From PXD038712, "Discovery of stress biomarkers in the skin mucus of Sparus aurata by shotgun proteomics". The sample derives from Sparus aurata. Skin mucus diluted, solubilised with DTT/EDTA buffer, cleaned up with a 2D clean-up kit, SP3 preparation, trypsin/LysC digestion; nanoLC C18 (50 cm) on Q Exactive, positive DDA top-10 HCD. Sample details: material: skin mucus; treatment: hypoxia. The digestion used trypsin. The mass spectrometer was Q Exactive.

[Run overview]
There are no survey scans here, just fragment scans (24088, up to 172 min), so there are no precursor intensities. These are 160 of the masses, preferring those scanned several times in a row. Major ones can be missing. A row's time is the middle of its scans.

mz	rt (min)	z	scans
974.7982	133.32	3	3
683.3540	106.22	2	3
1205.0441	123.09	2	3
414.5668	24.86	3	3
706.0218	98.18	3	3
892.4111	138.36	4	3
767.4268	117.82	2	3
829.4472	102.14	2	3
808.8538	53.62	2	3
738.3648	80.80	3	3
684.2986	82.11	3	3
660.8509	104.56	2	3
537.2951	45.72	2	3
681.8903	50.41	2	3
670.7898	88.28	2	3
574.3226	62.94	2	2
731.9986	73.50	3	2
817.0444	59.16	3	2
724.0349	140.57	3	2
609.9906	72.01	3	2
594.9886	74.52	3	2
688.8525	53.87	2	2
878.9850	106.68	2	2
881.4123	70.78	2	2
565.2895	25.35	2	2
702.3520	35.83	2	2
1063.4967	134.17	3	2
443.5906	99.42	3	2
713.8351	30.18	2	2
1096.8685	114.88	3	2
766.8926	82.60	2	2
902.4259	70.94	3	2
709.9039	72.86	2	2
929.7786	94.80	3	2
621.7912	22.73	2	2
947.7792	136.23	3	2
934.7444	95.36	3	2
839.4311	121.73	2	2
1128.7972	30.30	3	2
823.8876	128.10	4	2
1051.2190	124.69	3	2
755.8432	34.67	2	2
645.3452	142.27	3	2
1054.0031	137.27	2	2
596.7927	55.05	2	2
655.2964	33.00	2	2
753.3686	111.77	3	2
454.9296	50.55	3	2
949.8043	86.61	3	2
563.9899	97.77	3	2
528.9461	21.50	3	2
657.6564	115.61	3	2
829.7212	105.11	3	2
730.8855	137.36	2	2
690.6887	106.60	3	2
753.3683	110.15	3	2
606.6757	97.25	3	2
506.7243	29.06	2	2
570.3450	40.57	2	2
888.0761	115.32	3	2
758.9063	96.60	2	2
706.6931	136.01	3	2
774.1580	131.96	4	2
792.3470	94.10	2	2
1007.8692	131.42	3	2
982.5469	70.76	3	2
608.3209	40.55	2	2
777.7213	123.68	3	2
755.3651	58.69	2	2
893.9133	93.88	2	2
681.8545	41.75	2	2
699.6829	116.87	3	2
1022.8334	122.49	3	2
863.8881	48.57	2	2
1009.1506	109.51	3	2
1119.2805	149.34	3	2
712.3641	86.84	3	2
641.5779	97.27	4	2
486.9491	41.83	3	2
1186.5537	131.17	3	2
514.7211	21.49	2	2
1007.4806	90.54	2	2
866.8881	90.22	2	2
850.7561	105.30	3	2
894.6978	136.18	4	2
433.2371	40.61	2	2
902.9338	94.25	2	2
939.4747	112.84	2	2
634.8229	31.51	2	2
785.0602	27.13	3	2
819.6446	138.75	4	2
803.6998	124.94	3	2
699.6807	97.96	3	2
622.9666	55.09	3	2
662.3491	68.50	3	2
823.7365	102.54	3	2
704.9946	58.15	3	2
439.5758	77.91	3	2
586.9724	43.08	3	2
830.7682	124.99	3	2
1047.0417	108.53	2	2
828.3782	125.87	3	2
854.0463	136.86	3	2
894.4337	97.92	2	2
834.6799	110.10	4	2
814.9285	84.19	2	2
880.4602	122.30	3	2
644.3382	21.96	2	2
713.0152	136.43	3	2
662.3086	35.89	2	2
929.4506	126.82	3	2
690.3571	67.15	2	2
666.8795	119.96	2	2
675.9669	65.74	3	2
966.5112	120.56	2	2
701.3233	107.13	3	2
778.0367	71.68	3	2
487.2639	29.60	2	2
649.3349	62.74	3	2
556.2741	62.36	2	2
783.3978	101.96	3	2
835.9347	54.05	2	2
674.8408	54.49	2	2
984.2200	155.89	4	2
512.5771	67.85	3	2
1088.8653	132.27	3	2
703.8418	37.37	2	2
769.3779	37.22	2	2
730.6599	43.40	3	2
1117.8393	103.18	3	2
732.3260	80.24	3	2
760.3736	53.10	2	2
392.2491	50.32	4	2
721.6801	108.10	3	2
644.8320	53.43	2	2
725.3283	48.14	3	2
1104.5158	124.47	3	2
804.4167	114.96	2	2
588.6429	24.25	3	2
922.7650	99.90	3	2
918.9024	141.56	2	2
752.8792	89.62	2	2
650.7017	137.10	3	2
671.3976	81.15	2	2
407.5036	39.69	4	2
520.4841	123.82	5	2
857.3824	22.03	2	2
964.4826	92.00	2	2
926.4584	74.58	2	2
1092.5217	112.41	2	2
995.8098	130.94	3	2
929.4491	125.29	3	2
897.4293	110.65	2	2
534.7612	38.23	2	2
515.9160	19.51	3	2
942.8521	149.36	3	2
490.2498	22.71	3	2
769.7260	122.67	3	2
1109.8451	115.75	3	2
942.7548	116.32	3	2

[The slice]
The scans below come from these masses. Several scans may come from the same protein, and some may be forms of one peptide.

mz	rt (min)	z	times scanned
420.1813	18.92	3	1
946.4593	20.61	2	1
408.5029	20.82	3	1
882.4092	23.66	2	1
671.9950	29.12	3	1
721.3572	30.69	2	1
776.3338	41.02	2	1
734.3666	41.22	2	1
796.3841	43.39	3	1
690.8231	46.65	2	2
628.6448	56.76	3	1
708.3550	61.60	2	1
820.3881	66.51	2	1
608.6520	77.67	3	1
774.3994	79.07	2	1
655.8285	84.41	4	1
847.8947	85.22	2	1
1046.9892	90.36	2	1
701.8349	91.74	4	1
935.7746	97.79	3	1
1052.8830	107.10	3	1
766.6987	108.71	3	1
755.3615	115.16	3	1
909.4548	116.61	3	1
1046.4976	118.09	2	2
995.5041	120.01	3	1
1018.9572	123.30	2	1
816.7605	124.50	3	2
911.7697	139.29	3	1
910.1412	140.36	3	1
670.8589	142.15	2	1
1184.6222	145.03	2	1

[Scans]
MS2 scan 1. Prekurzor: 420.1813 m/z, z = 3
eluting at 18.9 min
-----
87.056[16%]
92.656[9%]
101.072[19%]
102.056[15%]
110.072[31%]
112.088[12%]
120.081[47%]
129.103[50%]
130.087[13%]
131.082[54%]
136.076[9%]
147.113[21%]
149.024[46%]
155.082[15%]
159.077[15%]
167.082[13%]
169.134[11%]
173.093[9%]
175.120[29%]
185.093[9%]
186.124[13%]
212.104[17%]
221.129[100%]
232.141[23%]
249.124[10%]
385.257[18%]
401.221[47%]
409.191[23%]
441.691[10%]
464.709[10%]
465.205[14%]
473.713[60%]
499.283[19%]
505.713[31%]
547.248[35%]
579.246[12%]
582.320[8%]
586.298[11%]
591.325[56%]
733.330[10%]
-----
Fragment annotation:
| m/z | ion |
|---|---|
| 102.056 | imm. E |
| 112.088 | imm. R-NH3 |
| 120.081 | imm. F |
| 175.120 | y1 |
| 221.129 | a2 |
| 232.141 | y2 |
| 249.124 | b2 |
| 473.713 | y8-CH4SO²⁺ |
| 505.713 | y8²⁺ |
| 547.248 | y9-CH4SO²⁺ |
| 579.246 | y9²⁺ |
Plausible peptides:
* TFEC[Carbamidomethyl]RGM[Oxidation]EGR, strong
Protein: Fucolectin tachylectin-4 pentraxin-1 domain-containing protein (A0A671TM06)

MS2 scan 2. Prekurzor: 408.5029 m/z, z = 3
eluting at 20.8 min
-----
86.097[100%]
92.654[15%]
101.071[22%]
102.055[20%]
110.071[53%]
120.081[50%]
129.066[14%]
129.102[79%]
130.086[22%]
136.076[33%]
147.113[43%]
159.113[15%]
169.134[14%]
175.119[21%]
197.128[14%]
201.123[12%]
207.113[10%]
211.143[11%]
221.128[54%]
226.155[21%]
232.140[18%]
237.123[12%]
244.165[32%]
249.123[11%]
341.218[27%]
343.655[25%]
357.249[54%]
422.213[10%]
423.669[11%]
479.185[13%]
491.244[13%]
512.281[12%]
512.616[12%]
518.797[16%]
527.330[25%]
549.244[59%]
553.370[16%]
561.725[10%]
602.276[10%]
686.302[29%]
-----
Fragment annotation:
| m/z | ion |
|---|---|
| 102.055 | imm. E |
| 110.071 | imm. H |
| 120.081 | imm. F |
| 175.119 | y1 |
| 221.128 | a2 |
| 232.140 | y2 |
| 249.123 | b2 |
| 343.655 | y6²⁺ |
| 423.669 | y7²⁺ |
| 479.185 | y8-H2O²⁺ |
| 549.244 | y5 |
| 561.725 | y9²⁺ |
| 686.302 | y6 |
Plausible peptides:
* TFEC[Carbamidomethyl]HGMEGR, very strong
Protein: Fucolectin tachylectin-4 pentraxin-1 domain-containing protein (A0A671TM06)

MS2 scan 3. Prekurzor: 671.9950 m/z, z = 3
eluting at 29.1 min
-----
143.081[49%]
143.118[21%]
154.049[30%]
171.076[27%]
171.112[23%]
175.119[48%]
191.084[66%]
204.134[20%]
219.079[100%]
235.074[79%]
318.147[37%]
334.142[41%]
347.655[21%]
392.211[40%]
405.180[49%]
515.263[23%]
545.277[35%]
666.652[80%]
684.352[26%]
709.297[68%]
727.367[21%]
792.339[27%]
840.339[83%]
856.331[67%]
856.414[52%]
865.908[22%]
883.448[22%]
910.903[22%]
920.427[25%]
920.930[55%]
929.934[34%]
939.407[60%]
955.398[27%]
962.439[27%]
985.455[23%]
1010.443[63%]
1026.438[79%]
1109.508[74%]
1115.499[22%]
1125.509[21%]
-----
Fragment annotation:
| m/z | ion |
|---|---|
| 175.119 | y1 |
| 515.263 | y9²⁺ |
| 545.277 | y5 |
| 684.352 | y6-NH3 |
| 727.367 | b6 |
| 856.414 | b7 |
| 883.448 | y8-NH3 |
| 920.427 | b16²⁺ |
| 920.930 | y16-NH3²⁺ |
| 985.455 | b8 |
Plausible peptides:
* RQLEEAEEEAQRANANR, strong
Protein: Myosin-9 (MYH9, A0A671YF98)
Likely also present: SM[Oxidation]VAVMDSDSTGK (2+), giving y2 204.134, b2 235.074, b3 334.142, y4 392.211, b4 405.180, y7 709.297, y8 840.339, y9 939.407, y10 1010.443, y11 1109.508

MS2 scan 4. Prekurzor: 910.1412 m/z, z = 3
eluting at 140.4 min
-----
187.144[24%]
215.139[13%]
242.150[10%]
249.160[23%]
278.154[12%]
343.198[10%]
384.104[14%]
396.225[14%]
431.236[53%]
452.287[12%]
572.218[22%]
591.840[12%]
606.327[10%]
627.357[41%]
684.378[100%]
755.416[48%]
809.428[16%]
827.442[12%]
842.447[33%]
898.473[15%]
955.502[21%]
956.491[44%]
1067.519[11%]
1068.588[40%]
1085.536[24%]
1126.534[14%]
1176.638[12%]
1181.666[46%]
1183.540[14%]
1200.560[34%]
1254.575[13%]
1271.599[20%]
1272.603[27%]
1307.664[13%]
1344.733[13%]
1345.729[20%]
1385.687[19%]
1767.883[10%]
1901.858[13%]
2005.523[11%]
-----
Fragment annotation:
| m/z | ion |
|---|---|
| 242.150 | b3 |
| 396.225 | int. PIGQ |
| 431.236 | y5 |
| 452.287 | b5 |
| 627.357 | y7 |
| 684.378 | y8 |
| 755.416 | y9 |
| 842.447 | y10 |
| 898.473 | b10 |
| 955.502 | b11 |
| 956.491 | y11 |
| 1067.519 | y12-H2O |
| 1068.588 | b12 |
| 1085.536 | y12 |
| 1181.666 | b13 |
| 1183.540 | y13-NH3 |
| 1200.560 | y13 |
| 1254.575 | y14-NH3 |
| 1271.599 | y14 |
| 1272.603 | y14 13C |
| 1344.733 | b14 |
| 1345.729 | b14 13C |
Plausible peptides:
* LGAPIGQGGFGLIYLADENSAGPVGAGAR, very strong
Protein: non-specific serine/threonine protein kinase (VRK1, A0A671XG79)

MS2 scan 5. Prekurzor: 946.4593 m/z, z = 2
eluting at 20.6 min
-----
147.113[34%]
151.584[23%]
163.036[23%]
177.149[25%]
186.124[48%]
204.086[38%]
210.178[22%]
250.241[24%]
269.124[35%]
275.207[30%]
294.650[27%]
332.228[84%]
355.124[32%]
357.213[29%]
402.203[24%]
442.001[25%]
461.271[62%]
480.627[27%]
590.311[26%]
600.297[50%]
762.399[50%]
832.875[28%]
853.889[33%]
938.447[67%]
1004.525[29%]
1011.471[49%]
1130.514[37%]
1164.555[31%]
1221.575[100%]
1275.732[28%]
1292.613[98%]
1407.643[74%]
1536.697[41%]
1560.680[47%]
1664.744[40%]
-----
Fragment annotation:
| m/z | ion |
|---|---|
| 147.113 | y1 |
| 186.124 | int. GK |
| 275.207 | y2 |
| 332.228 | y3 |
| 357.213 | b3 |
| 461.271 | y4 |
| 590.311 | y5 |
| 600.297 | b5 |
| 762.399 | y7 |
| 832.875 | y15²⁺ |
| 1004.525 | y9 |
| 1130.514 | b10 |
| 1164.555 | y10 |
| 1221.575 | y11 |
| 1292.613 | y12 |
| 1407.643 | y13 |
| 1560.680 | b14 |
| 1664.744 | y15 |
Plausible peptides:
* KVEQDAGC[Carbamidomethyl]LETAEEGKK, very strong
Protein: Myosin-9 (MYH9, A0A671YF98)

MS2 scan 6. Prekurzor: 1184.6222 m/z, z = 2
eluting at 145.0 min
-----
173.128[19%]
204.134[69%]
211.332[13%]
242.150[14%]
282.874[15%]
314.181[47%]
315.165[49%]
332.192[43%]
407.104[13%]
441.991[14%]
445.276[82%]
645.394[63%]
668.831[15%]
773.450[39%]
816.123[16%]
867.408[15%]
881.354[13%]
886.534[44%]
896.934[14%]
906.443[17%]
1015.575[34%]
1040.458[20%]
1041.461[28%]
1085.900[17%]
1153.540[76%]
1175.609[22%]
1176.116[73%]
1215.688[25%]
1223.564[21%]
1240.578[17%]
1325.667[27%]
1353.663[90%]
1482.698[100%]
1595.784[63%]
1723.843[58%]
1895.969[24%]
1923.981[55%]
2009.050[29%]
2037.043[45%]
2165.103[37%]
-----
Fragment annotation:
| m/z | ion |
|---|---|
| 204.134 | y2 |
| 242.150 | int. LQ |
| 314.181 | y3-H2O |
| 315.165 | y3-NH3 |
| 332.192 | y3 |
| 445.276 | y4 |
| 645.394 | y6 |
| 773.450 | y7 |
| 886.534 | y8 |
| 896.934 | b16-H2O²⁺ |
| 1015.575 | y9 |
| 1040.458 | b9 |
| 1153.540 | b10 |
| 1175.609 | parent-H2O²⁺ |
| 1215.688 | y11 |
| 1240.578 | b11 |
| 1325.667 | a12 |
| 1353.663 | b12 |
| 1482.698 | b13 |
| 1595.784 | b14 |
| 1723.843 | b15 |
| 2009.050 | a18 |
| 2037.043 | b18 |
| 2165.103 | b19 |
Plausible peptides:
* [Gln->pyro-Glu]-QALESERNELSIELQSLLQGK, very strong
Protein: Myosin-9 (MYH9, A0A671YF98)

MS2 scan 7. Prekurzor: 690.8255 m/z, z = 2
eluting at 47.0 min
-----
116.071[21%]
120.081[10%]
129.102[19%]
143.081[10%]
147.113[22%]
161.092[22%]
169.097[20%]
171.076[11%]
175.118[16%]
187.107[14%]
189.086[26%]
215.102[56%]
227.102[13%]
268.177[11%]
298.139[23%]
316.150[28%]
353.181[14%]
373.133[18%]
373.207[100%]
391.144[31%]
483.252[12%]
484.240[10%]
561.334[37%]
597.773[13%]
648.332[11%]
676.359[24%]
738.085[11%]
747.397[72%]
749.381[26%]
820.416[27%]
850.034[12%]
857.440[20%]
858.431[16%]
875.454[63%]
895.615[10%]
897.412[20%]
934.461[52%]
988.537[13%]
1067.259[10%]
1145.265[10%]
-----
Fragment annotation:
| m/z | ion |
|---|---|
| 120.081 | imm. F |
| 129.102 | y1-H2O |
| 147.113 | y1 |
| 187.107 | a2 |
| 215.102 | b2 |
| 227.102 | int. PE |
| 298.139 | b3-H2O |
| 316.150 | b3 |
| 373.207 | y3 |
| 483.252 | y4-H2O |
| 484.240 | y4-NH3 |
| 648.332 | y5 |
| 749.381 | y6 |
| 820.416 | y7 |
| 934.461 | y8 |
Plausible peptides:
* VDTMNATFQPEK, very strong
Protein: ArfGAP with dual PH domains 1 (zgc:92360, A0A671U8X1)

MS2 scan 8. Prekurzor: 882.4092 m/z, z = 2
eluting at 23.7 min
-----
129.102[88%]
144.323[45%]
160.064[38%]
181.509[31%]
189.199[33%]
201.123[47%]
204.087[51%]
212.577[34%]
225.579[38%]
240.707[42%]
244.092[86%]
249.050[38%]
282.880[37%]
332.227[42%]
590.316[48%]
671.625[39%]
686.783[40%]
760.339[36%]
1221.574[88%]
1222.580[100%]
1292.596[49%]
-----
Against scan 5, this peptide measures about 128.10 Da lighter. Shared peaks include that scan's y3, y5, y11 and y12.
Fragment annotation:
| m/z | ion |
|---|---|
| 129.102 | y1-H2O |
| 201.123 | a2 |
| 244.092 | int. DAG |
| 332.227 | y3 |
| 590.316 | y5 |
| 1221.574 | y11 |
| 1222.580 | y11 13C |
| 1292.596 | y12 |
Plausible peptides:
* VEQDAGC[Carbamidomethyl]LETAEEGKK, strong
Protein: Myosin-9 (MYH9, A0A671YF98)

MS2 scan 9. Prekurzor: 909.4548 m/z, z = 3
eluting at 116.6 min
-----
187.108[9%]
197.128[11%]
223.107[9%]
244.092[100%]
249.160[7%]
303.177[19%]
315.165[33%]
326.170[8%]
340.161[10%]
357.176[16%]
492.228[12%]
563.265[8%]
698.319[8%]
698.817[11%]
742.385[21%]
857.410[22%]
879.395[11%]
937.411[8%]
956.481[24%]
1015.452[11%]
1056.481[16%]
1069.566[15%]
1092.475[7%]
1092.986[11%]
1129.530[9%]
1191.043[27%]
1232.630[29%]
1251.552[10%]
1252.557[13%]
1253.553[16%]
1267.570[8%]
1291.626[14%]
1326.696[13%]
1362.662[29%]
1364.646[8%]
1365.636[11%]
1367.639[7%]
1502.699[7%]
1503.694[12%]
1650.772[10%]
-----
Fragment annotation:
| m/z | ion |
|---|---|
| 315.165 | int. SNL |
| 340.161 | int. PNQ |
| 698.319 | b13²⁺ |
| 698.817 | b13²⁺ 13C |
| 742.385 | y6 |
| 857.410 | y7 |
| 956.481 | y8 |
| 1056.481 | b10 |
| 1069.566 | y9 |
| 1232.630 | y10 |
| 1267.570 | b12 |
Plausible peptides:
* ASNLMLSHSDPNQVYLVDYGLAYR, strong
Protein: non-specific serine/threonine protein kinase (VRK1, A0A671XG79)

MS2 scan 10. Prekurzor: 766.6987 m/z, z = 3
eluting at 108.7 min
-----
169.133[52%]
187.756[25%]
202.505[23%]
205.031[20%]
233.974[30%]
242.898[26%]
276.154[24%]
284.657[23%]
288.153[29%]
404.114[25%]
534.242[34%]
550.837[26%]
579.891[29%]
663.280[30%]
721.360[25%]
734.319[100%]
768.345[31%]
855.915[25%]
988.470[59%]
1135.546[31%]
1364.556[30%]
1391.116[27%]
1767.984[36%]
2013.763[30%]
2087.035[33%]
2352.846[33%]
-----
Fragment annotation:
| m/z | ion |
|---|---|
| 276.154 | y2 |
| 534.242 | y4 |
| 663.280 | y5 |
| 734.319 | y6 |
| 988.470 | b8 |
| 1135.546 | b9 |
Plausible peptides:
* LMEERISEFTTNLAEEEEK, strong
Protein: Myosin-9 (MYH9, A0A671YF98)

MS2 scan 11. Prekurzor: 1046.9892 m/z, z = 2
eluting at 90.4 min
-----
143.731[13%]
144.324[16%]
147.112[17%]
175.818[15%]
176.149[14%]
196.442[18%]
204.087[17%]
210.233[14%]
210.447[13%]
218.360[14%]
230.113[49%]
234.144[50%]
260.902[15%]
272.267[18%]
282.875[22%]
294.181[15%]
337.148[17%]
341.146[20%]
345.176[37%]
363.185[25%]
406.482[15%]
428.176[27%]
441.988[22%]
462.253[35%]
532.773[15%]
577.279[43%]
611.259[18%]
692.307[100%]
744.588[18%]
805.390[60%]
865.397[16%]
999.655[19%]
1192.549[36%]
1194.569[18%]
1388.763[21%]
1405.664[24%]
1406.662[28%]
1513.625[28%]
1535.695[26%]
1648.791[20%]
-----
Fragment annotation:
| m/z | ion |
|---|---|
| 147.112 | y1 |
| 230.113 | b2 |
| 234.144 | y2 |
| 345.176 | y3-H2O |
| 363.185 | y3 |
| 428.176 | b4-H2O |
| 462.253 | y4 |
| 577.279 | y5 |
| 692.307 | y6 |
| 805.390 | y7 |
| 1192.549 | y10 |
| 1405.664 | y12 |
| 1406.662 | y12 13C |
Plausible peptides:
* TQSELENVNC[Carbamidomethyl]ILN[Deamidated]DVESK, very strong
Protein: Myosin-9 (MYH9, A0A671YF98)

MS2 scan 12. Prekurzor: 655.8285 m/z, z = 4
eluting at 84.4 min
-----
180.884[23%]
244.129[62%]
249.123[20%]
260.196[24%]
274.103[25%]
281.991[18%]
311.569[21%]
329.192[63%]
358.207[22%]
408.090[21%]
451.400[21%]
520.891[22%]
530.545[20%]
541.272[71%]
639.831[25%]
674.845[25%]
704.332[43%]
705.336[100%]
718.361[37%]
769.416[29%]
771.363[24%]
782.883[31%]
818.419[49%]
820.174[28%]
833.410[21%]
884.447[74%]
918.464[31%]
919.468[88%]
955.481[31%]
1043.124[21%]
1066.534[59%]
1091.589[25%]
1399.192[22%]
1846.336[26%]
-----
Fragment annotation:
| m/z | ion |
|---|---|
| 260.196 | y2 |
| 274.103 | int. SAD |
| 674.845 | y12²⁺ |
| 718.361 | y13²⁺ |
| 769.416 | b6 |
| 782.883 | y14²⁺ |
| 833.410 | y15²⁺ |
| 884.447 | b7 |
| 955.481 | b8 |
| 1091.589 | y9 |
Plausible peptides:
* LQRELEDATESADAMNREVTTLK, strong
Protein: Myosin-9 (MYH9, A0A671YF98)
Likely also present: SGVFTIYPDGPR (2+), giving b3 244.129, y3 329.192, y5 541.272, y6 704.332, y8 918.464

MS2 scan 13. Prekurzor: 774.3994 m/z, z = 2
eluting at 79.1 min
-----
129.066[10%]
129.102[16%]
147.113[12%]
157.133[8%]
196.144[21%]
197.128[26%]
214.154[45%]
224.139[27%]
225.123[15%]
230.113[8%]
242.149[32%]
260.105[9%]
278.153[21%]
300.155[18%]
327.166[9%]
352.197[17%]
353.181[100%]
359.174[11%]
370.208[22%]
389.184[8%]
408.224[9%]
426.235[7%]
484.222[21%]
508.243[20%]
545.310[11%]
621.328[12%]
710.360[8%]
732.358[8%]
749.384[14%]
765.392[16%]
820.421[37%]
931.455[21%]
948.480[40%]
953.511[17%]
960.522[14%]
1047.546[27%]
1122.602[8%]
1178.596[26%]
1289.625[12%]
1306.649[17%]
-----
Fragment annotation:
| m/z | ion |
|---|---|
| 129.102 | y1-H2O |
| 147.113 | y1 |
| 214.154 | a2 |
| 224.139 | b2-H2O |
| 225.123 | b2-NH3 |
| 242.149 | b2 |
| 260.105 | int. QM |
| 278.153 | y2 |
| 352.197 | b3-H2O |
| 353.181 | b3-NH3 |
| 359.174 | int. QMV |
| 370.208 | b3 |
| 389.184 | y3-H2O |
| 484.222 | b4-NH3 |
| 508.243 | y4 |
| 621.328 | y5 |
| 732.358 | y6-NH3 |
| 749.384 | y6 |
| 765.392 | parent-H2O²⁺ |
| 820.421 | y7 |
| 931.455 | y8-NH3 |
| 948.480 | y8 |
| 1047.546 | y9 |
| 1178.596 | y10 |
| 1289.625 | y11-NH3 |
| 1306.649 | y11 |
Plausible peptides:
* QLQMVQAQLTEMK, very strong
Protein: Myosin-9 (MYH9, A0A671YF98)

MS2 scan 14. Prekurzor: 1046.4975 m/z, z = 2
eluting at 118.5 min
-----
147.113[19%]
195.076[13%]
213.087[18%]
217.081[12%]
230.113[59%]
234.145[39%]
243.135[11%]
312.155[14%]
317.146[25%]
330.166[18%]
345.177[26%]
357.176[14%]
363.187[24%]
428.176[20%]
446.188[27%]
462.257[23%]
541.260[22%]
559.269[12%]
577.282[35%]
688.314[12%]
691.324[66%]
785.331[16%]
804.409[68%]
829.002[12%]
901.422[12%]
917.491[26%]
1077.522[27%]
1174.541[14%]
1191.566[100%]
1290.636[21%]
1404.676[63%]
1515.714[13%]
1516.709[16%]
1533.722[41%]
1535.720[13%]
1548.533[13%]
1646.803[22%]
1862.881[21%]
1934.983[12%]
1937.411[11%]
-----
Against scan 11, the neutral mass is about 0.98 Da lighter. Shared peaks include scan 11's b2, y1, y2, y3, y4 and y5. Shifted by that mass: that scan's y6 to 691.324, y7 to 804.409, y10 to 1191.566, y12 to 1404.676.
Fragment annotation:
| m/z | ion |
|---|---|
| 147.113 | y1 |
| 213.087 | b2-NH3 |
| 217.081 | int. SE |
| 230.113 | b2 |
| 234.145 | y2 |
| 243.135 | int. EL |
| 312.155 | int. SEL-H2O |
| 317.146 | b3 |
| 330.166 | int. SEL |
| 345.177 | y3-H2O |
| 357.176 | int. LEN |
| 363.187 | y3 |
| 428.176 | b4-H2O |
| 446.188 | b4 |
| 462.257 | y4 |
| 541.260 | b5-H2O |
| 559.269 | b5 |
| 577.282 | y5 |
| 688.314 | b6 |
| 691.324 | y6 |
| 785.331 | b7-NH3 |
| 804.409 | y7 |
| 901.422 | b8 |
| 917.491 | y8 |
| 1077.522 | y9 |
| 1174.541 | y10-NH3 |
| 1191.566 | y10 |
| 1290.636 | y11 |
| 1404.676 | y12 |
| 1515.714 | b13 |
| 1516.709 | b13 13C |
| 1533.722 | y13 |
| 1646.803 | y14 |
| 1862.881 | y16 |
Plausible peptides:
* TQSELENVNC[Carbamidomethyl]ILNDVESK, very strong
Protein: Myosin-9 (MYH9, A0A671YF98)

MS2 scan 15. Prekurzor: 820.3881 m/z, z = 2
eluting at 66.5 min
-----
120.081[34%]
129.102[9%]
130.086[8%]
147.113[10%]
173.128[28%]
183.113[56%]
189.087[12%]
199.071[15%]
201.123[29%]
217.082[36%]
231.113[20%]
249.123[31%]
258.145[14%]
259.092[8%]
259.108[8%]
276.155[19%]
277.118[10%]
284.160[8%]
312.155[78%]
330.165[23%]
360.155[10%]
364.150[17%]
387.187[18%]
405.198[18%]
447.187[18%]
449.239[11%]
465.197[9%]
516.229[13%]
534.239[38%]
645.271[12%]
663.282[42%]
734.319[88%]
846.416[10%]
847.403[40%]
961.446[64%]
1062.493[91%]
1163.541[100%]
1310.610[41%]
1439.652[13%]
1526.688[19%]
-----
Relative to scan 10, this peptide measures about 658.31 Da lighter. Shared peaks include scan 10's y2, y4, y5 and y6. Shifted by that mass: scan 10's b8 to 330.165 (b3 here).
Fragment annotation:
| m/z | ion |
|---|---|
| 120.081 | imm. F |
| 129.102 | y1-H2O |
| 130.086 | y1-NH3 |
| 147.113 | y1 |
| 173.128 | a2 |
| 183.113 | b2-H2O |
| 189.087 | int. SE-CO |
| 199.071 | int. SE-H2O |
| 201.123 | b2 |
| 217.082 | int. SE |
| 231.113 | int. FT-H2O |
| 249.123 | int. FT |
| 258.145 | y2-H2O |
| 259.092 | int. EE |
| 259.108 | int. EF-H2O |
| 276.155 | y2 |
| 277.118 | int. EF |
| 312.155 | b3-H2O |
| 330.165 | b3 |
| 364.150 | int. SEF |
| 387.187 | y3-H2O |
| 405.198 | y3 |
| 465.197 | int. SEFT |
| 516.229 | y4-H2O |
| 534.239 | y4 |
| 645.271 | y5-H2O |
| 663.282 | y5 |
| 734.319 | y6 |
| 847.403 | y7 |
| 961.446 | y8 |
| 1062.493 | y9 |
| 1163.541 | y10 |
| 1310.610 | y11 |
| 1439.652 | y12 |
| 1526.688 | y13 |
Plausible peptides:
* ISEFTTNLAEEEEK, very strong
Protein: Myosin-9 (MYH9, A0A671YF98)

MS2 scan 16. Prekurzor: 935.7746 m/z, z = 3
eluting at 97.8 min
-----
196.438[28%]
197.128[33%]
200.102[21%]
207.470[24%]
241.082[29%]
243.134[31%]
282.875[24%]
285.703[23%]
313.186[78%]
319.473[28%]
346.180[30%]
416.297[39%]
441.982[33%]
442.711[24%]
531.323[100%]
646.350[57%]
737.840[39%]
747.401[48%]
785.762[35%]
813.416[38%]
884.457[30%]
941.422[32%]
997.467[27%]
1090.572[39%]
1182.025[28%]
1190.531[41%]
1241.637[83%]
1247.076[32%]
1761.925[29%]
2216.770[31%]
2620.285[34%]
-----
Fragment annotation:
| m/z | ion |
|---|---|
| 200.102 | int. AQ |
| 243.134 | int. LE |
| 313.186 | b3 |
| 416.297 | y3 |
| 531.323 | y4 |
| 646.350 | y5 |
| 747.401 | y6 |
| 1090.572 | y9 |
| 1190.531 | y19²⁺ |
| 1247.076 | y20²⁺ |
Plausible peptides:
* IAQLEEELEEEQC[Carbamidomethyl]NTELTN[Deamidated]DRLK, strong
Protein: Myosin-9 (MYH9, A0A671YF98)

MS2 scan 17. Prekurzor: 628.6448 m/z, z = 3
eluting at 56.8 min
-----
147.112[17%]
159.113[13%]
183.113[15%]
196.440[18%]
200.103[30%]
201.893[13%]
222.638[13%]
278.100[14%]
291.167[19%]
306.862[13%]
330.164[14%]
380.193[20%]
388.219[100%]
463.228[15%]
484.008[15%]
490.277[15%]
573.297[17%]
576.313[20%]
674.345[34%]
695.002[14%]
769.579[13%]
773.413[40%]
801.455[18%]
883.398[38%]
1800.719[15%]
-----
Fragment annotation:
| m/z | ion |
|---|---|
| 147.112 | y1 |
| 291.167 | y3 |
| 330.164 | int. EVT |
| 380.193 | b3 |
| 388.219 | y4 |
| 463.228 | b4-H2O |
| 573.297 | y6 |
| 576.313 | b5-H2O |
| 674.345 | y7 |
| 773.413 | y8 |
| 883.398 | b7 |
Plausible peptides:
* EHLTLC[Carbamidomethyl]EVEVTGQPSGK, very strong
Protein: Fucolectin tachylectin-4 pentraxin-1 domain-containing protein (A0A671TM06)

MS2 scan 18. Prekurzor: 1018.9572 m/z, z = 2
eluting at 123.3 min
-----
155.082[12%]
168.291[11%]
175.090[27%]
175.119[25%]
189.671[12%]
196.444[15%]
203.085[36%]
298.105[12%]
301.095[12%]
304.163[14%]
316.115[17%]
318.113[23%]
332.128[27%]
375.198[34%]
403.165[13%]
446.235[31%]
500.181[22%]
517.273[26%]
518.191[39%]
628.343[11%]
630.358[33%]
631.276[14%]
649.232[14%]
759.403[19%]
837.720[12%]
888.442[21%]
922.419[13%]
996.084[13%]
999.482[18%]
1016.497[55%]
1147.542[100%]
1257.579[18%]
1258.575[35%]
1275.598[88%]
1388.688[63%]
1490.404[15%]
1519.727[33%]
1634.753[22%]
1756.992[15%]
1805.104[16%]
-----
Fragment annotation:
| m/z | ion |
|---|---|
| 175.090 | a2 |
| 175.119 | y1 |
| 203.085 | b2 |
| 298.105 | int. EAD-H2O |
| 304.163 | y2 |
| 316.115 | int. EAD |
| 318.113 | int. ADM |
| 332.128 | b3 |
| 375.198 | y3 |
| 403.165 | b4 |
| 446.235 | y4 |
| 500.181 | b5-H2O |
| 517.273 | y5 |
| 518.191 | b5 |
| 630.358 | y6 |
| 649.232 | b6 |
| 759.403 | y7 |
| 888.442 | y8 |
| 999.482 | y9-NH3 |
| 1016.497 | y9 |
| 1147.542 | y10 |
| 1257.579 | y11-H2O |
| 1258.575 | y11-NH3 |
| 1275.598 | y11 |
| 1388.688 | y12 |
| 1519.727 | y13 |
| 1634.753 | y14 |
Plausible peptides:
* AMEADMLQMQEELAAAER, very strong
Protein: Myosin-9 (MYH9, A0A671YF98)

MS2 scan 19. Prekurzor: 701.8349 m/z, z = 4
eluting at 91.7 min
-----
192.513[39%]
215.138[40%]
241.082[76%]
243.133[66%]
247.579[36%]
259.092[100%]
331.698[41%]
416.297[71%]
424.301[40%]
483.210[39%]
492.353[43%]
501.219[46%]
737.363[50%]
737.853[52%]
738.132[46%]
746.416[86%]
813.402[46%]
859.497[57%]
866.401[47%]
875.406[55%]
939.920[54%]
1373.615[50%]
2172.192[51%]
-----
Fragment annotation:
| m/z | ion |
|---|---|
| 215.138 | int. LT |
| 241.082 | int. EE-H2O |
| 243.133 | int. LE |
| 259.092 | int. EE |
| 416.297 | y3 |
| 501.219 | int. LEEE |
| 737.363 | y12-H2O²⁺ |
| 737.853 | y12-NH3²⁺ |
| 746.416 | y6 |
| 813.402 | b7 |
| 859.497 | y7 |
| 866.401 | y14-H2O²⁺ |
| 875.406 | y14²⁺ |
| 939.920 | y15²⁺ |
Plausible peptides:
* IAQLEEELEEEQC[Carbamidomethyl]NTELTNDRLK, strong
Protein: Myosin-9 (MYH9, A0A671YF98)

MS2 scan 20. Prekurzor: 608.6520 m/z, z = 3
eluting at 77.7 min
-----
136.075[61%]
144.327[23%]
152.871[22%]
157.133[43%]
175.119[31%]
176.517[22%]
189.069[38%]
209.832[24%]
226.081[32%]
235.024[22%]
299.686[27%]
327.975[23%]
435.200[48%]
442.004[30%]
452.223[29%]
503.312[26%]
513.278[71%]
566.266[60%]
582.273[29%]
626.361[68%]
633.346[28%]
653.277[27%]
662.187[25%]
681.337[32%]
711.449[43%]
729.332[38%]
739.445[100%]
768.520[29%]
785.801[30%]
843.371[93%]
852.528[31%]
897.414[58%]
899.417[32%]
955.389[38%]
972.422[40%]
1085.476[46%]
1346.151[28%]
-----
Fragment annotation:
| m/z | ion |
|---|---|
| 136.075 | imm. Y |
| 175.119 | y1 |
| 435.200 | y3-NH3 |
| 452.223 | y3 |
| 513.278 | b4 |
| 566.266 | y4 |
| 626.361 | b5 |
| 711.449 | a6 |
| 729.332 | y5 |
| 739.445 | b6 |
| 843.371 | y6 |
| 852.528 | b7 |
| 955.389 | y7-NH3 |
| 972.422 | y7 |
Plausible peptides:
* LRNELLLENYNNYR, very strong
Protein: Myosin-9 (MYH9, A0A671YF98)

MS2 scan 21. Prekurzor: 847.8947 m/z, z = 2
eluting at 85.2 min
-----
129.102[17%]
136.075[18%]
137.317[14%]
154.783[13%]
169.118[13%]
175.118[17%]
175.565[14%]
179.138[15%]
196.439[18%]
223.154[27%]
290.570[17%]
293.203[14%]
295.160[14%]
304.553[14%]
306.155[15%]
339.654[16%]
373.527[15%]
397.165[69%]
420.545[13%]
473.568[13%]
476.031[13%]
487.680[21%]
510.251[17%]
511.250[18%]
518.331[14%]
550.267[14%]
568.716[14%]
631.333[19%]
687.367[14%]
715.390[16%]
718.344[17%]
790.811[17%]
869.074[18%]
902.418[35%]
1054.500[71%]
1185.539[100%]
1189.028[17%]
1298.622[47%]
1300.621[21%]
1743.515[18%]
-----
Fragment annotation:
| m/z | ion |
|---|---|
| 175.118 | y1 |
| 397.165 | b3 |
| 510.251 | b4 |
| 718.344 | y12²⁺ |
| 1054.500 | y9 |
| 1185.539 | y10 |
| 1298.622 | y11 |
Plausible peptides:
* VC[Carbamidomethyl]HLMGMNVTEFTR, strong
Protein: Myosin-9 (MYH9, A0A671YF98)

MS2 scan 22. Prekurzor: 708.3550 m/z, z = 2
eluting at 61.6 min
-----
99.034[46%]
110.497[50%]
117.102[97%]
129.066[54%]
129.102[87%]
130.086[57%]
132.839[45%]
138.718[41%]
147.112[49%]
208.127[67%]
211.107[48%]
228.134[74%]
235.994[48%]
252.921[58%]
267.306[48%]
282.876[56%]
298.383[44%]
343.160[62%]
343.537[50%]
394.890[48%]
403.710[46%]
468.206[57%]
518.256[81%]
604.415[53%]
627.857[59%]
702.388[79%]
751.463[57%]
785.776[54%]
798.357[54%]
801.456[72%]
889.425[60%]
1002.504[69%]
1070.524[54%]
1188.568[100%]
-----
Fragment annotation:
| m/z | ion |
|---|---|
| 129.102 | y1-H2O |
| 130.086 | y1-NH3 |
| 147.112 | y1 |
| 211.107 | b2-NH3 |
| 228.134 | b2 |
| 343.160 | b3 |
| 518.256 | y4 |
| 889.425 | y7 |
| 1002.504 | y8 |
| 1188.568 | y10 |
Plausible peptides:
* VQDALEELDQQK, very strong
Protein: Epidermal growth factor receptor pathway substrate 15 (EPS15, A0A671VFY9)

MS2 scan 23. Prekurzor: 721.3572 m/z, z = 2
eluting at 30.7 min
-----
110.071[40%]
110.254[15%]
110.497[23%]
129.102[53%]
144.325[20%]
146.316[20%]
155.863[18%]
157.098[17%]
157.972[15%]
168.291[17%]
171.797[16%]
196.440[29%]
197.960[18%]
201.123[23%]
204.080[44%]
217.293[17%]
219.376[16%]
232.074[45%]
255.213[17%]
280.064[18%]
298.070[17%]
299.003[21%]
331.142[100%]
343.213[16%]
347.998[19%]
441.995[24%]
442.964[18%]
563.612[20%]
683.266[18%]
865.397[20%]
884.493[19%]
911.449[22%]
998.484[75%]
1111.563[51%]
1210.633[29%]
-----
Fragment annotation:
| m/z | ion |
|---|---|
| 129.102 | y1-H2O |
| 204.080 | a2 |
| 232.074 | b2 |
| 331.142 | b3 |
| 911.449 | y8 |
| 998.484 | y9 |
| 1111.563 | y10 |
| 1210.633 | y11 |
Plausible peptides:
* C[Carbamidomethyl]AVISYAERGTSK, strong
Protein: Fucolectin tachylectin-4 pentraxin-1 domain-containing protein (A0A671TM06)

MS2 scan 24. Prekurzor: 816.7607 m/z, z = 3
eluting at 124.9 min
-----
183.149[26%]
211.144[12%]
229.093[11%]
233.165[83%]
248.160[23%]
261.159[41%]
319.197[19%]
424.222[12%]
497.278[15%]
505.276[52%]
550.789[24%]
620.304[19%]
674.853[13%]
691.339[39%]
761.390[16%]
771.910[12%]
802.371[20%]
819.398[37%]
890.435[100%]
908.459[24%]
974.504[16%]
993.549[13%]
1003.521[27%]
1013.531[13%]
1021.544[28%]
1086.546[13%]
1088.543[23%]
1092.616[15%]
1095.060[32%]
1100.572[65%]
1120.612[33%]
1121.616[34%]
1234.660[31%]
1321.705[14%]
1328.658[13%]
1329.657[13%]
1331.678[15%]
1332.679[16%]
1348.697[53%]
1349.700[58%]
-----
Fragment annotation:
| m/z | ion |
|---|---|
| 183.149 | int. PL-CO |
| 211.144 | int. PL |
| 229.093 | int. NN |
| 233.165 | a2 |
| 248.160 | y2 |
| 261.159 | b2 |
| 319.197 | y3 |
| 424.222 | b3 |
| 505.276 | y4 |
| 550.789 | y10²⁺ |
| 620.304 | y5 |
| 674.853 | b11²⁺ |
| 691.339 | y6 |
| 802.371 | y7-NH3 |
| 819.398 | y7 |
| 890.435 | y8 |
| 908.459 | b7 |
| 993.549 | a8 |
| 1003.521 | y9 |
| 1021.544 | b8 |
| 1092.616 | a9 |
| 1100.572 | y10 |
| 1120.612 | b9 |
| 1121.616 | b9 13C |
| 1234.660 | b10 |
| 1328.658 | y12 |
| 1329.657 | y12 13C |
| 1331.678 | b11-NH3 |
| 1332.679 | b11-NH3 13C |
| 1348.697 | b11 |
| 1349.700 | b11 13C |
Plausible peptides:
* FLYVDRNLVNNPLAQADWATK, very strong
Protein: Myosin-9 (MYH9, A0A671YF98)

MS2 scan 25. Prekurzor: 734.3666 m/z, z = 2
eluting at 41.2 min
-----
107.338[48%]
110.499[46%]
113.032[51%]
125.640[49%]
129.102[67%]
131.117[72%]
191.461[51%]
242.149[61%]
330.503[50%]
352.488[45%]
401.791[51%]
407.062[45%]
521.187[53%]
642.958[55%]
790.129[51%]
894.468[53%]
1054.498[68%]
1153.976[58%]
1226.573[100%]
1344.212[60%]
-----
Fragment annotation:
| m/z | ion |
|---|---|
| 129.102 | y1-H2O |
| 242.149 | b2 |
| 894.468 | y7 |
| 1054.498 | y8 |
| 1226.573 | y10 |
Plausible peptides:
* IQTAC[Carbamidomethyl]FDTIRDK, strong
Protein: Isocitrate dehydrogenase [NAD] subunit, mitochondrial (IDH3A, A0A671UN86)

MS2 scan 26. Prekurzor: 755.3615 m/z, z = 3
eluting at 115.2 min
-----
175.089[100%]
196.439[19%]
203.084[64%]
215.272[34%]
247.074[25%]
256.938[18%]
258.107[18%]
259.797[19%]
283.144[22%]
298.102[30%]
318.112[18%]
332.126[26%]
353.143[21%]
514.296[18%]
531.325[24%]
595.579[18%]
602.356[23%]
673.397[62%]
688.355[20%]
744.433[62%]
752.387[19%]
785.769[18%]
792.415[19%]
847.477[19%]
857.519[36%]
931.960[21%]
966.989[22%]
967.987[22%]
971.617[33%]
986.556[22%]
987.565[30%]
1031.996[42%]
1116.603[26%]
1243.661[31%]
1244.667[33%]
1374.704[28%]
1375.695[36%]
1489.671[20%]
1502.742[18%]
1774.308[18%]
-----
Relative to scan 18, this peptide measures about 227.16 Da heavier. The peaks in common include that scan's b2 and b3. Moved by the same mass: that scan's y2 to 531.325 (y4 here), y3 to 602.356 (y5 here), y4 to 673.397 (y6 here), y5 to 744.433 (y7 here), y6 to 857.519 (y8 here).
Fragment annotation:
| m/z | ion |
|---|---|
| 175.089 | a2 |
| 203.084 | b2 |
| 247.074 | int. DM |
| 258.107 | int. QE |
| 318.112 | int. ADM |
| 332.126 | b3 |
| 514.296 | y4-NH3 |
| 531.325 | y4 |
| 602.356 | y5 |
| 673.397 | y6 |
| 744.433 | y7 |
| 857.519 | y8 |
| 966.989 | y17²⁺ |
| 986.556 | y9 |
| 1243.661 | y11 |
| 1244.667 | y11 13C |
| 1374.704 | y12 |
| 1502.742 | y13 |
Plausible peptides:
* AMEADMLQMQEELAAAERVK, very strong
Protein: Myosin-9 (MYH9, A0A671YF98)

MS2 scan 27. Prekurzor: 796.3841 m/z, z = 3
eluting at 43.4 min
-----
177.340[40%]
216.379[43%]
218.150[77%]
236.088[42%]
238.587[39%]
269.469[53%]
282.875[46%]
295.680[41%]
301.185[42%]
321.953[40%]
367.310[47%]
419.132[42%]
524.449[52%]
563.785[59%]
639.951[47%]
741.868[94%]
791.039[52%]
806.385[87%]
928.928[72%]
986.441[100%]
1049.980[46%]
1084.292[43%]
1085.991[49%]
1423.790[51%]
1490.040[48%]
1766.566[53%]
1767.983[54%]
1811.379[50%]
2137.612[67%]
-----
Fragment annotation:
| m/z | ion |
|---|---|
| 218.150 | y2 |
| 563.785 | b9²⁺ |
| 741.868 | b12²⁺ |
| 806.385 | b13²⁺ |
| 928.928 | b15²⁺ |
| 1049.980 | b17²⁺ |
Plausible peptides:
* RQAQLERDELQDEMNNQAAK, strong
Protein: Myosin-9 (MYH9, A0A671YF98)

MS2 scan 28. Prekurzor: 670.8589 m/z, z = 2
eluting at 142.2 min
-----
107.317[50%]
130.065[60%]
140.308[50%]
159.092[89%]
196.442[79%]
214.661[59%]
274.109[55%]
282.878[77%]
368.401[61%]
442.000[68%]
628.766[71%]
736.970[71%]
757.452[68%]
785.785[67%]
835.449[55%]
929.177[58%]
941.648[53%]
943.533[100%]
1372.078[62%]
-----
Fragment annotation:
| m/z | ion |
|---|---|
| 159.092 | imm. W |
| 757.452 | y6 |
| 943.533 | y7 |
Plausible peptides:
* NPWWQLDLLR, weak
Protein: Fucolectin tachylectin-4 pentraxin-1 domain-containing protein (A0A671TM06), if the peptide is right

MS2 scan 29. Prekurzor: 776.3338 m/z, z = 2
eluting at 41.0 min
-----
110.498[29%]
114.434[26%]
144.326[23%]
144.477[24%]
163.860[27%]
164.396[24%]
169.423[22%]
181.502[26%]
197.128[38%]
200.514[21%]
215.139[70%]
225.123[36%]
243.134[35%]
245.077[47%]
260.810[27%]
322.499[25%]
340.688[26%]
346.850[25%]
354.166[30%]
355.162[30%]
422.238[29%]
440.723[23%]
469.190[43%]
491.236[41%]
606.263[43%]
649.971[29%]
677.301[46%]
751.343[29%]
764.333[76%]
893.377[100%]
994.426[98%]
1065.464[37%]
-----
Fragment annotation:
| m/z | ion |
|---|---|
| 215.139 | a2 |
| 225.123 | b2-H2O |
| 243.134 | b2 |
| 245.077 | int. ED |
| 354.166 | b3-H2O |
| 469.190 | b4-H2O |
| 491.236 | y4 |
| 606.263 | y5 |
| 677.301 | y6 |
| 764.333 | y7 |
| 893.377 | y8 |
| 994.426 | y9 |
| 1065.464 | y10 |
Plausible peptides:
* ELEDATESADAMNR, very strong
Protein: Myosin-9 (MYH9, A0A671YF98)

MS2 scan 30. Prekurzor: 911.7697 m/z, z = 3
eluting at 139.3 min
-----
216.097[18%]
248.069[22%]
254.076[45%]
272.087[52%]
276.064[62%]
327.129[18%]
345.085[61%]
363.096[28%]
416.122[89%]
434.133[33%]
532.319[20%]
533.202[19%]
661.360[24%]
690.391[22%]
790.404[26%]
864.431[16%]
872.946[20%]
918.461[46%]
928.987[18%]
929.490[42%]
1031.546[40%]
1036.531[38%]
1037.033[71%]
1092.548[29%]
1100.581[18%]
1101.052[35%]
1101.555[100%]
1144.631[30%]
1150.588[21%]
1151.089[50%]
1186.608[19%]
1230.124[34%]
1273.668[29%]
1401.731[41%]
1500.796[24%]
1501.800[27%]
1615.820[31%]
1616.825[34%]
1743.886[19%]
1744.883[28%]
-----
Fragment annotation:
| m/z | ion |
|---|---|
| 216.097 | int. SQ |
| 248.069 | a2 |
| 276.064 | b2 |
| 345.085 | b3-H2O |
| 363.096 | b3 |
| 416.122 | b4-H2O |
| 434.133 | b4 |
| 532.319 | y4 |
| 533.202 | b5 |
| 661.360 | y5 |
| 790.404 | y6 |
| 918.461 | y7 |
| 928.987 | y15²⁺ |
| 1031.546 | y8 |
| 1036.531 | y17²⁺ |
| 1037.033 | y17²⁺ 13C |
| 1092.548 | y18-NH3²⁺ |
| 1101.052 | y18²⁺ |
| 1144.631 | y9 |
| 1150.588 | y19²⁺ |
| 1151.089 | y19²⁺ 13C |
| 1273.668 | y10 |
| 1401.731 | y11 |
| 1500.796 | y12 |
| 1501.800 | y12 13C |
| 1615.820 | y13 |
| 1616.825 | y13 13C |
| 1743.886 | y14 |
| 1744.883 | y14 13C |
Plausible peptides:
* DC[Carbamidomethyl]SAVESQLQDVQELLQEETRQK, very strong
Protein: Myosin-9 (MYH9, A0A671YF98)

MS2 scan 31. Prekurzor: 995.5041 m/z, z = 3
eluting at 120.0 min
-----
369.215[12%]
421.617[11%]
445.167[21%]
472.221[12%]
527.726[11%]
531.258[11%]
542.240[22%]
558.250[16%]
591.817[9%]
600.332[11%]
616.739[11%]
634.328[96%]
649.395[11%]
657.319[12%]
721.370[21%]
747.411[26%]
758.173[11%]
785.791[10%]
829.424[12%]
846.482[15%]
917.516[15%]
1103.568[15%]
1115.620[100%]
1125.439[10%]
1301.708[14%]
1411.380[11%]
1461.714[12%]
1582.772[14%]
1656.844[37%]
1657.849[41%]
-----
Fragment annotation:
| m/z | ion |
|---|---|
| 369.215 | int. PTAV |
| 445.167 | b4 |
| 472.221 | int. PTC[Carbamidomethyl]I |
| 542.240 | int. PVC[Carbamidomethyl]GQ |
| 558.250 | b5 |
| 634.328 | y5 |
| 657.319 | b6 |
| 747.411 | y6 |
| 846.482 | y7 |
| 917.516 | y8 |
| 1115.620 | y10 |
| 1656.844 | y15 |
| 1657.849 | y15 13C |
Plausible peptides:
* SNNEIVISPTC[Carbamidomethyl]IPVC[Carbamidomethyl]GQPTAVIPAYQR, strong
Protein: Vitamin K-dependent protein C (LOC115567220, A0A671WK41)

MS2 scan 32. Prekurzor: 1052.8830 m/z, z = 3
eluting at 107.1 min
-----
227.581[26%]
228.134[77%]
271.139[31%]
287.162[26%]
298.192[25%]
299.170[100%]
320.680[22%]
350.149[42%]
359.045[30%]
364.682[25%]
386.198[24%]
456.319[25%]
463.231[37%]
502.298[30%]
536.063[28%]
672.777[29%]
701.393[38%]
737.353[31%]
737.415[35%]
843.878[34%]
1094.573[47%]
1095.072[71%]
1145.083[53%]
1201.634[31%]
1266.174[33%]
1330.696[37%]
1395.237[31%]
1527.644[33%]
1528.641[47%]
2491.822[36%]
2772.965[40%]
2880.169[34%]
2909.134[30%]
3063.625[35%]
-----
Fragment annotation:
| m/z | ion |
|---|---|
| 228.134 | b2 |
| 271.139 | int. QAA |
| 299.170 | b3 |
| 386.198 | y3-NH3 |
| 502.298 | y4 |
| 701.393 | y6 |
| 737.353 | b7-H2O |
| 1094.573 | y19²⁺ |
| 1095.072 | y19²⁺ 13C |
| 1145.083 | y20²⁺ |
| 1201.634 | y21²⁺ |
Plausible peptides:
* VQAAQEQLTPLQESVRDSFTQVAQVQQK, strong
Protein: Epidermal growth factor receptor pathway substrate 15 (EPS15, A0A671VFY9)

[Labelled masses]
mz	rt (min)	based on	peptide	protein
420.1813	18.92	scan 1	TFEC[Carbamidomethyl]RGM[Oxidation]EGR	Fucolectin tachylectin-4 pentraxin-1 domain-containing protein (A0A671TM06)
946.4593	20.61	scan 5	KVEQDAGC[Carbamidomethyl]LETAEEGKK	MYH9
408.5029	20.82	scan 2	TFEC[Carbamidomethyl]HGMEGR	Fucolectin tachylectin-4 pentraxin-1 domain-containing protein (A0A671TM06)
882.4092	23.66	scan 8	VEQDAGC[Carbamidomethyl]LETAEEGKK	MYH9
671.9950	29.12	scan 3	RQLEEAEEEAQRANANR	MYH9
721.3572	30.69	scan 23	C[Carbamidomethyl]AVISYAERGTSK	Fucolectin tachylectin-4 pentraxin-1 domain-containing protein (A0A671TM06)
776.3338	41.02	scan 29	ELEDATESADAMNR	MYH9
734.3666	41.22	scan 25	IQTAC[Carbamidomethyl]FDTIRDK	IDH3A
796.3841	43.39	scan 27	RQAQLERDELQDEMNNQAAK	MYH9
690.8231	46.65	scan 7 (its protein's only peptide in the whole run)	VDTMNATFQPEK	ArfGAP with dual PH domains 1 (A0A671U8X1) (rests on one peptide)
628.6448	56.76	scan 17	EHLTLC[Carbamidomethyl]EVEVTGQPSGK	Fucolectin tachylectin-4 pentraxin-1 domain-containing protein (A0A671TM06)
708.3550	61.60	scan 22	VQDALEELDQQK	EPS15
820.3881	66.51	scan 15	ISEFTTNLAEEEEK	MYH9
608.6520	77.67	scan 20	LRNELLLENYNNYR	MYH9
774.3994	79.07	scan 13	QLQMVQAQLTEMK	MYH9
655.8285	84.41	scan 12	LQRELEDATESADAMNREVTTLK	MYH9
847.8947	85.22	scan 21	VC[Carbamidomethyl]HLMGMNVTEFTR	MYH9
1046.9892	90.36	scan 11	TQSELENVNC[Carbamidomethyl]ILN[Deamidated]DVESK	MYH9
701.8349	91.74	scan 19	IAQLEEELEEEQC[Carbamidomethyl]NTELTNDRLK	MYH9
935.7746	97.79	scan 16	IAQLEEELEEEQC[Carbamidomethyl]NTELTN[Deamidated]DRLK	MYH9
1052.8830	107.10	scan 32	VQAAQEQLTPLQESVRDSFTQVAQVQQK	EPS15
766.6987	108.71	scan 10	LMEERISEFTTNLAEEEEK	MYH9
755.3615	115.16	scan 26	AMEADMLQMQEELAAAERVK	MYH9
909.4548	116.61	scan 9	ASNLMLSHSDPNQVYLVDYGLAYR	VRK1
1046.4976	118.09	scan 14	TQSELENVNC[Carbamidomethyl]ILNDVESK	MYH9
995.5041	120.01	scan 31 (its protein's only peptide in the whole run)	SNNEIVISPTC[Carbamidomethyl]IPVC[Carbamidomethyl]GQPTAVIPAYQR	Vitamin K-dependent protein C (A0A671WK41) (rests on one peptide)
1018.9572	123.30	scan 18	AMEADMLQMQEELAAAER	MYH9
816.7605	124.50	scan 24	FLYVDRNLVNNPLAQADWATK	MYH9
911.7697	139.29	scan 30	DC[Carbamidomethyl]SAVESQLQDVQELLQEETRQK	MYH9
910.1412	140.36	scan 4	LGAPIGQGGFGLIYLADENSAGPVGAGAR	VRK1
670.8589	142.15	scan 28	NPWWQLDLLR (uncertain)	Fucolectin tachylectin-4 pentraxin-1 domain-containing protein (A0A671TM06), if the peptide is right
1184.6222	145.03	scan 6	[Gln->pyro-Glu]-QALESERNELSIELQSLLQGK	MYH9

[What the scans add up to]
- Scans 1, 2, 17 and 23: 4 peptides of Fucolectin tachylectin-4 pentraxin-1 domain-containing protein (A0A671TM06). These scans cover residues 117-139, 150-166 and 279-288 of its 323 residues. Scan 28 may belong here too.
- Scans 3, 5, 6, 8, 10, 11, 12, 13, 14, 15, 16, 18, 19, 20, 21, 24, 26, 27, 29 and 30: 18 peptides of Myosin-9 (MYH9, A0A671YF98). These scans cover residues 7-27, 289-302, 375-388, 1005-1023, 1224-1244, 1282-1299, 1306-1328, 1362-1374, 1376-1392, 1681-1720, 1735-1757, 1881-1897 and 1900-1922 of its 1961 residues.
- Scans 4 and 9: 2 peptides of non-specific serine/threonine protein kinase (VRK1, A0A671XG79). These scans cover residues 39-67 and 180-203 of its 438 residues.
- Scans 22 and 32: 2 peptides of Epidermal growth factor receptor pathway substrate 15 (EPS15, A0A671VFY9). These scans cover residues 447-458 and 521-548 of its 1125 residues.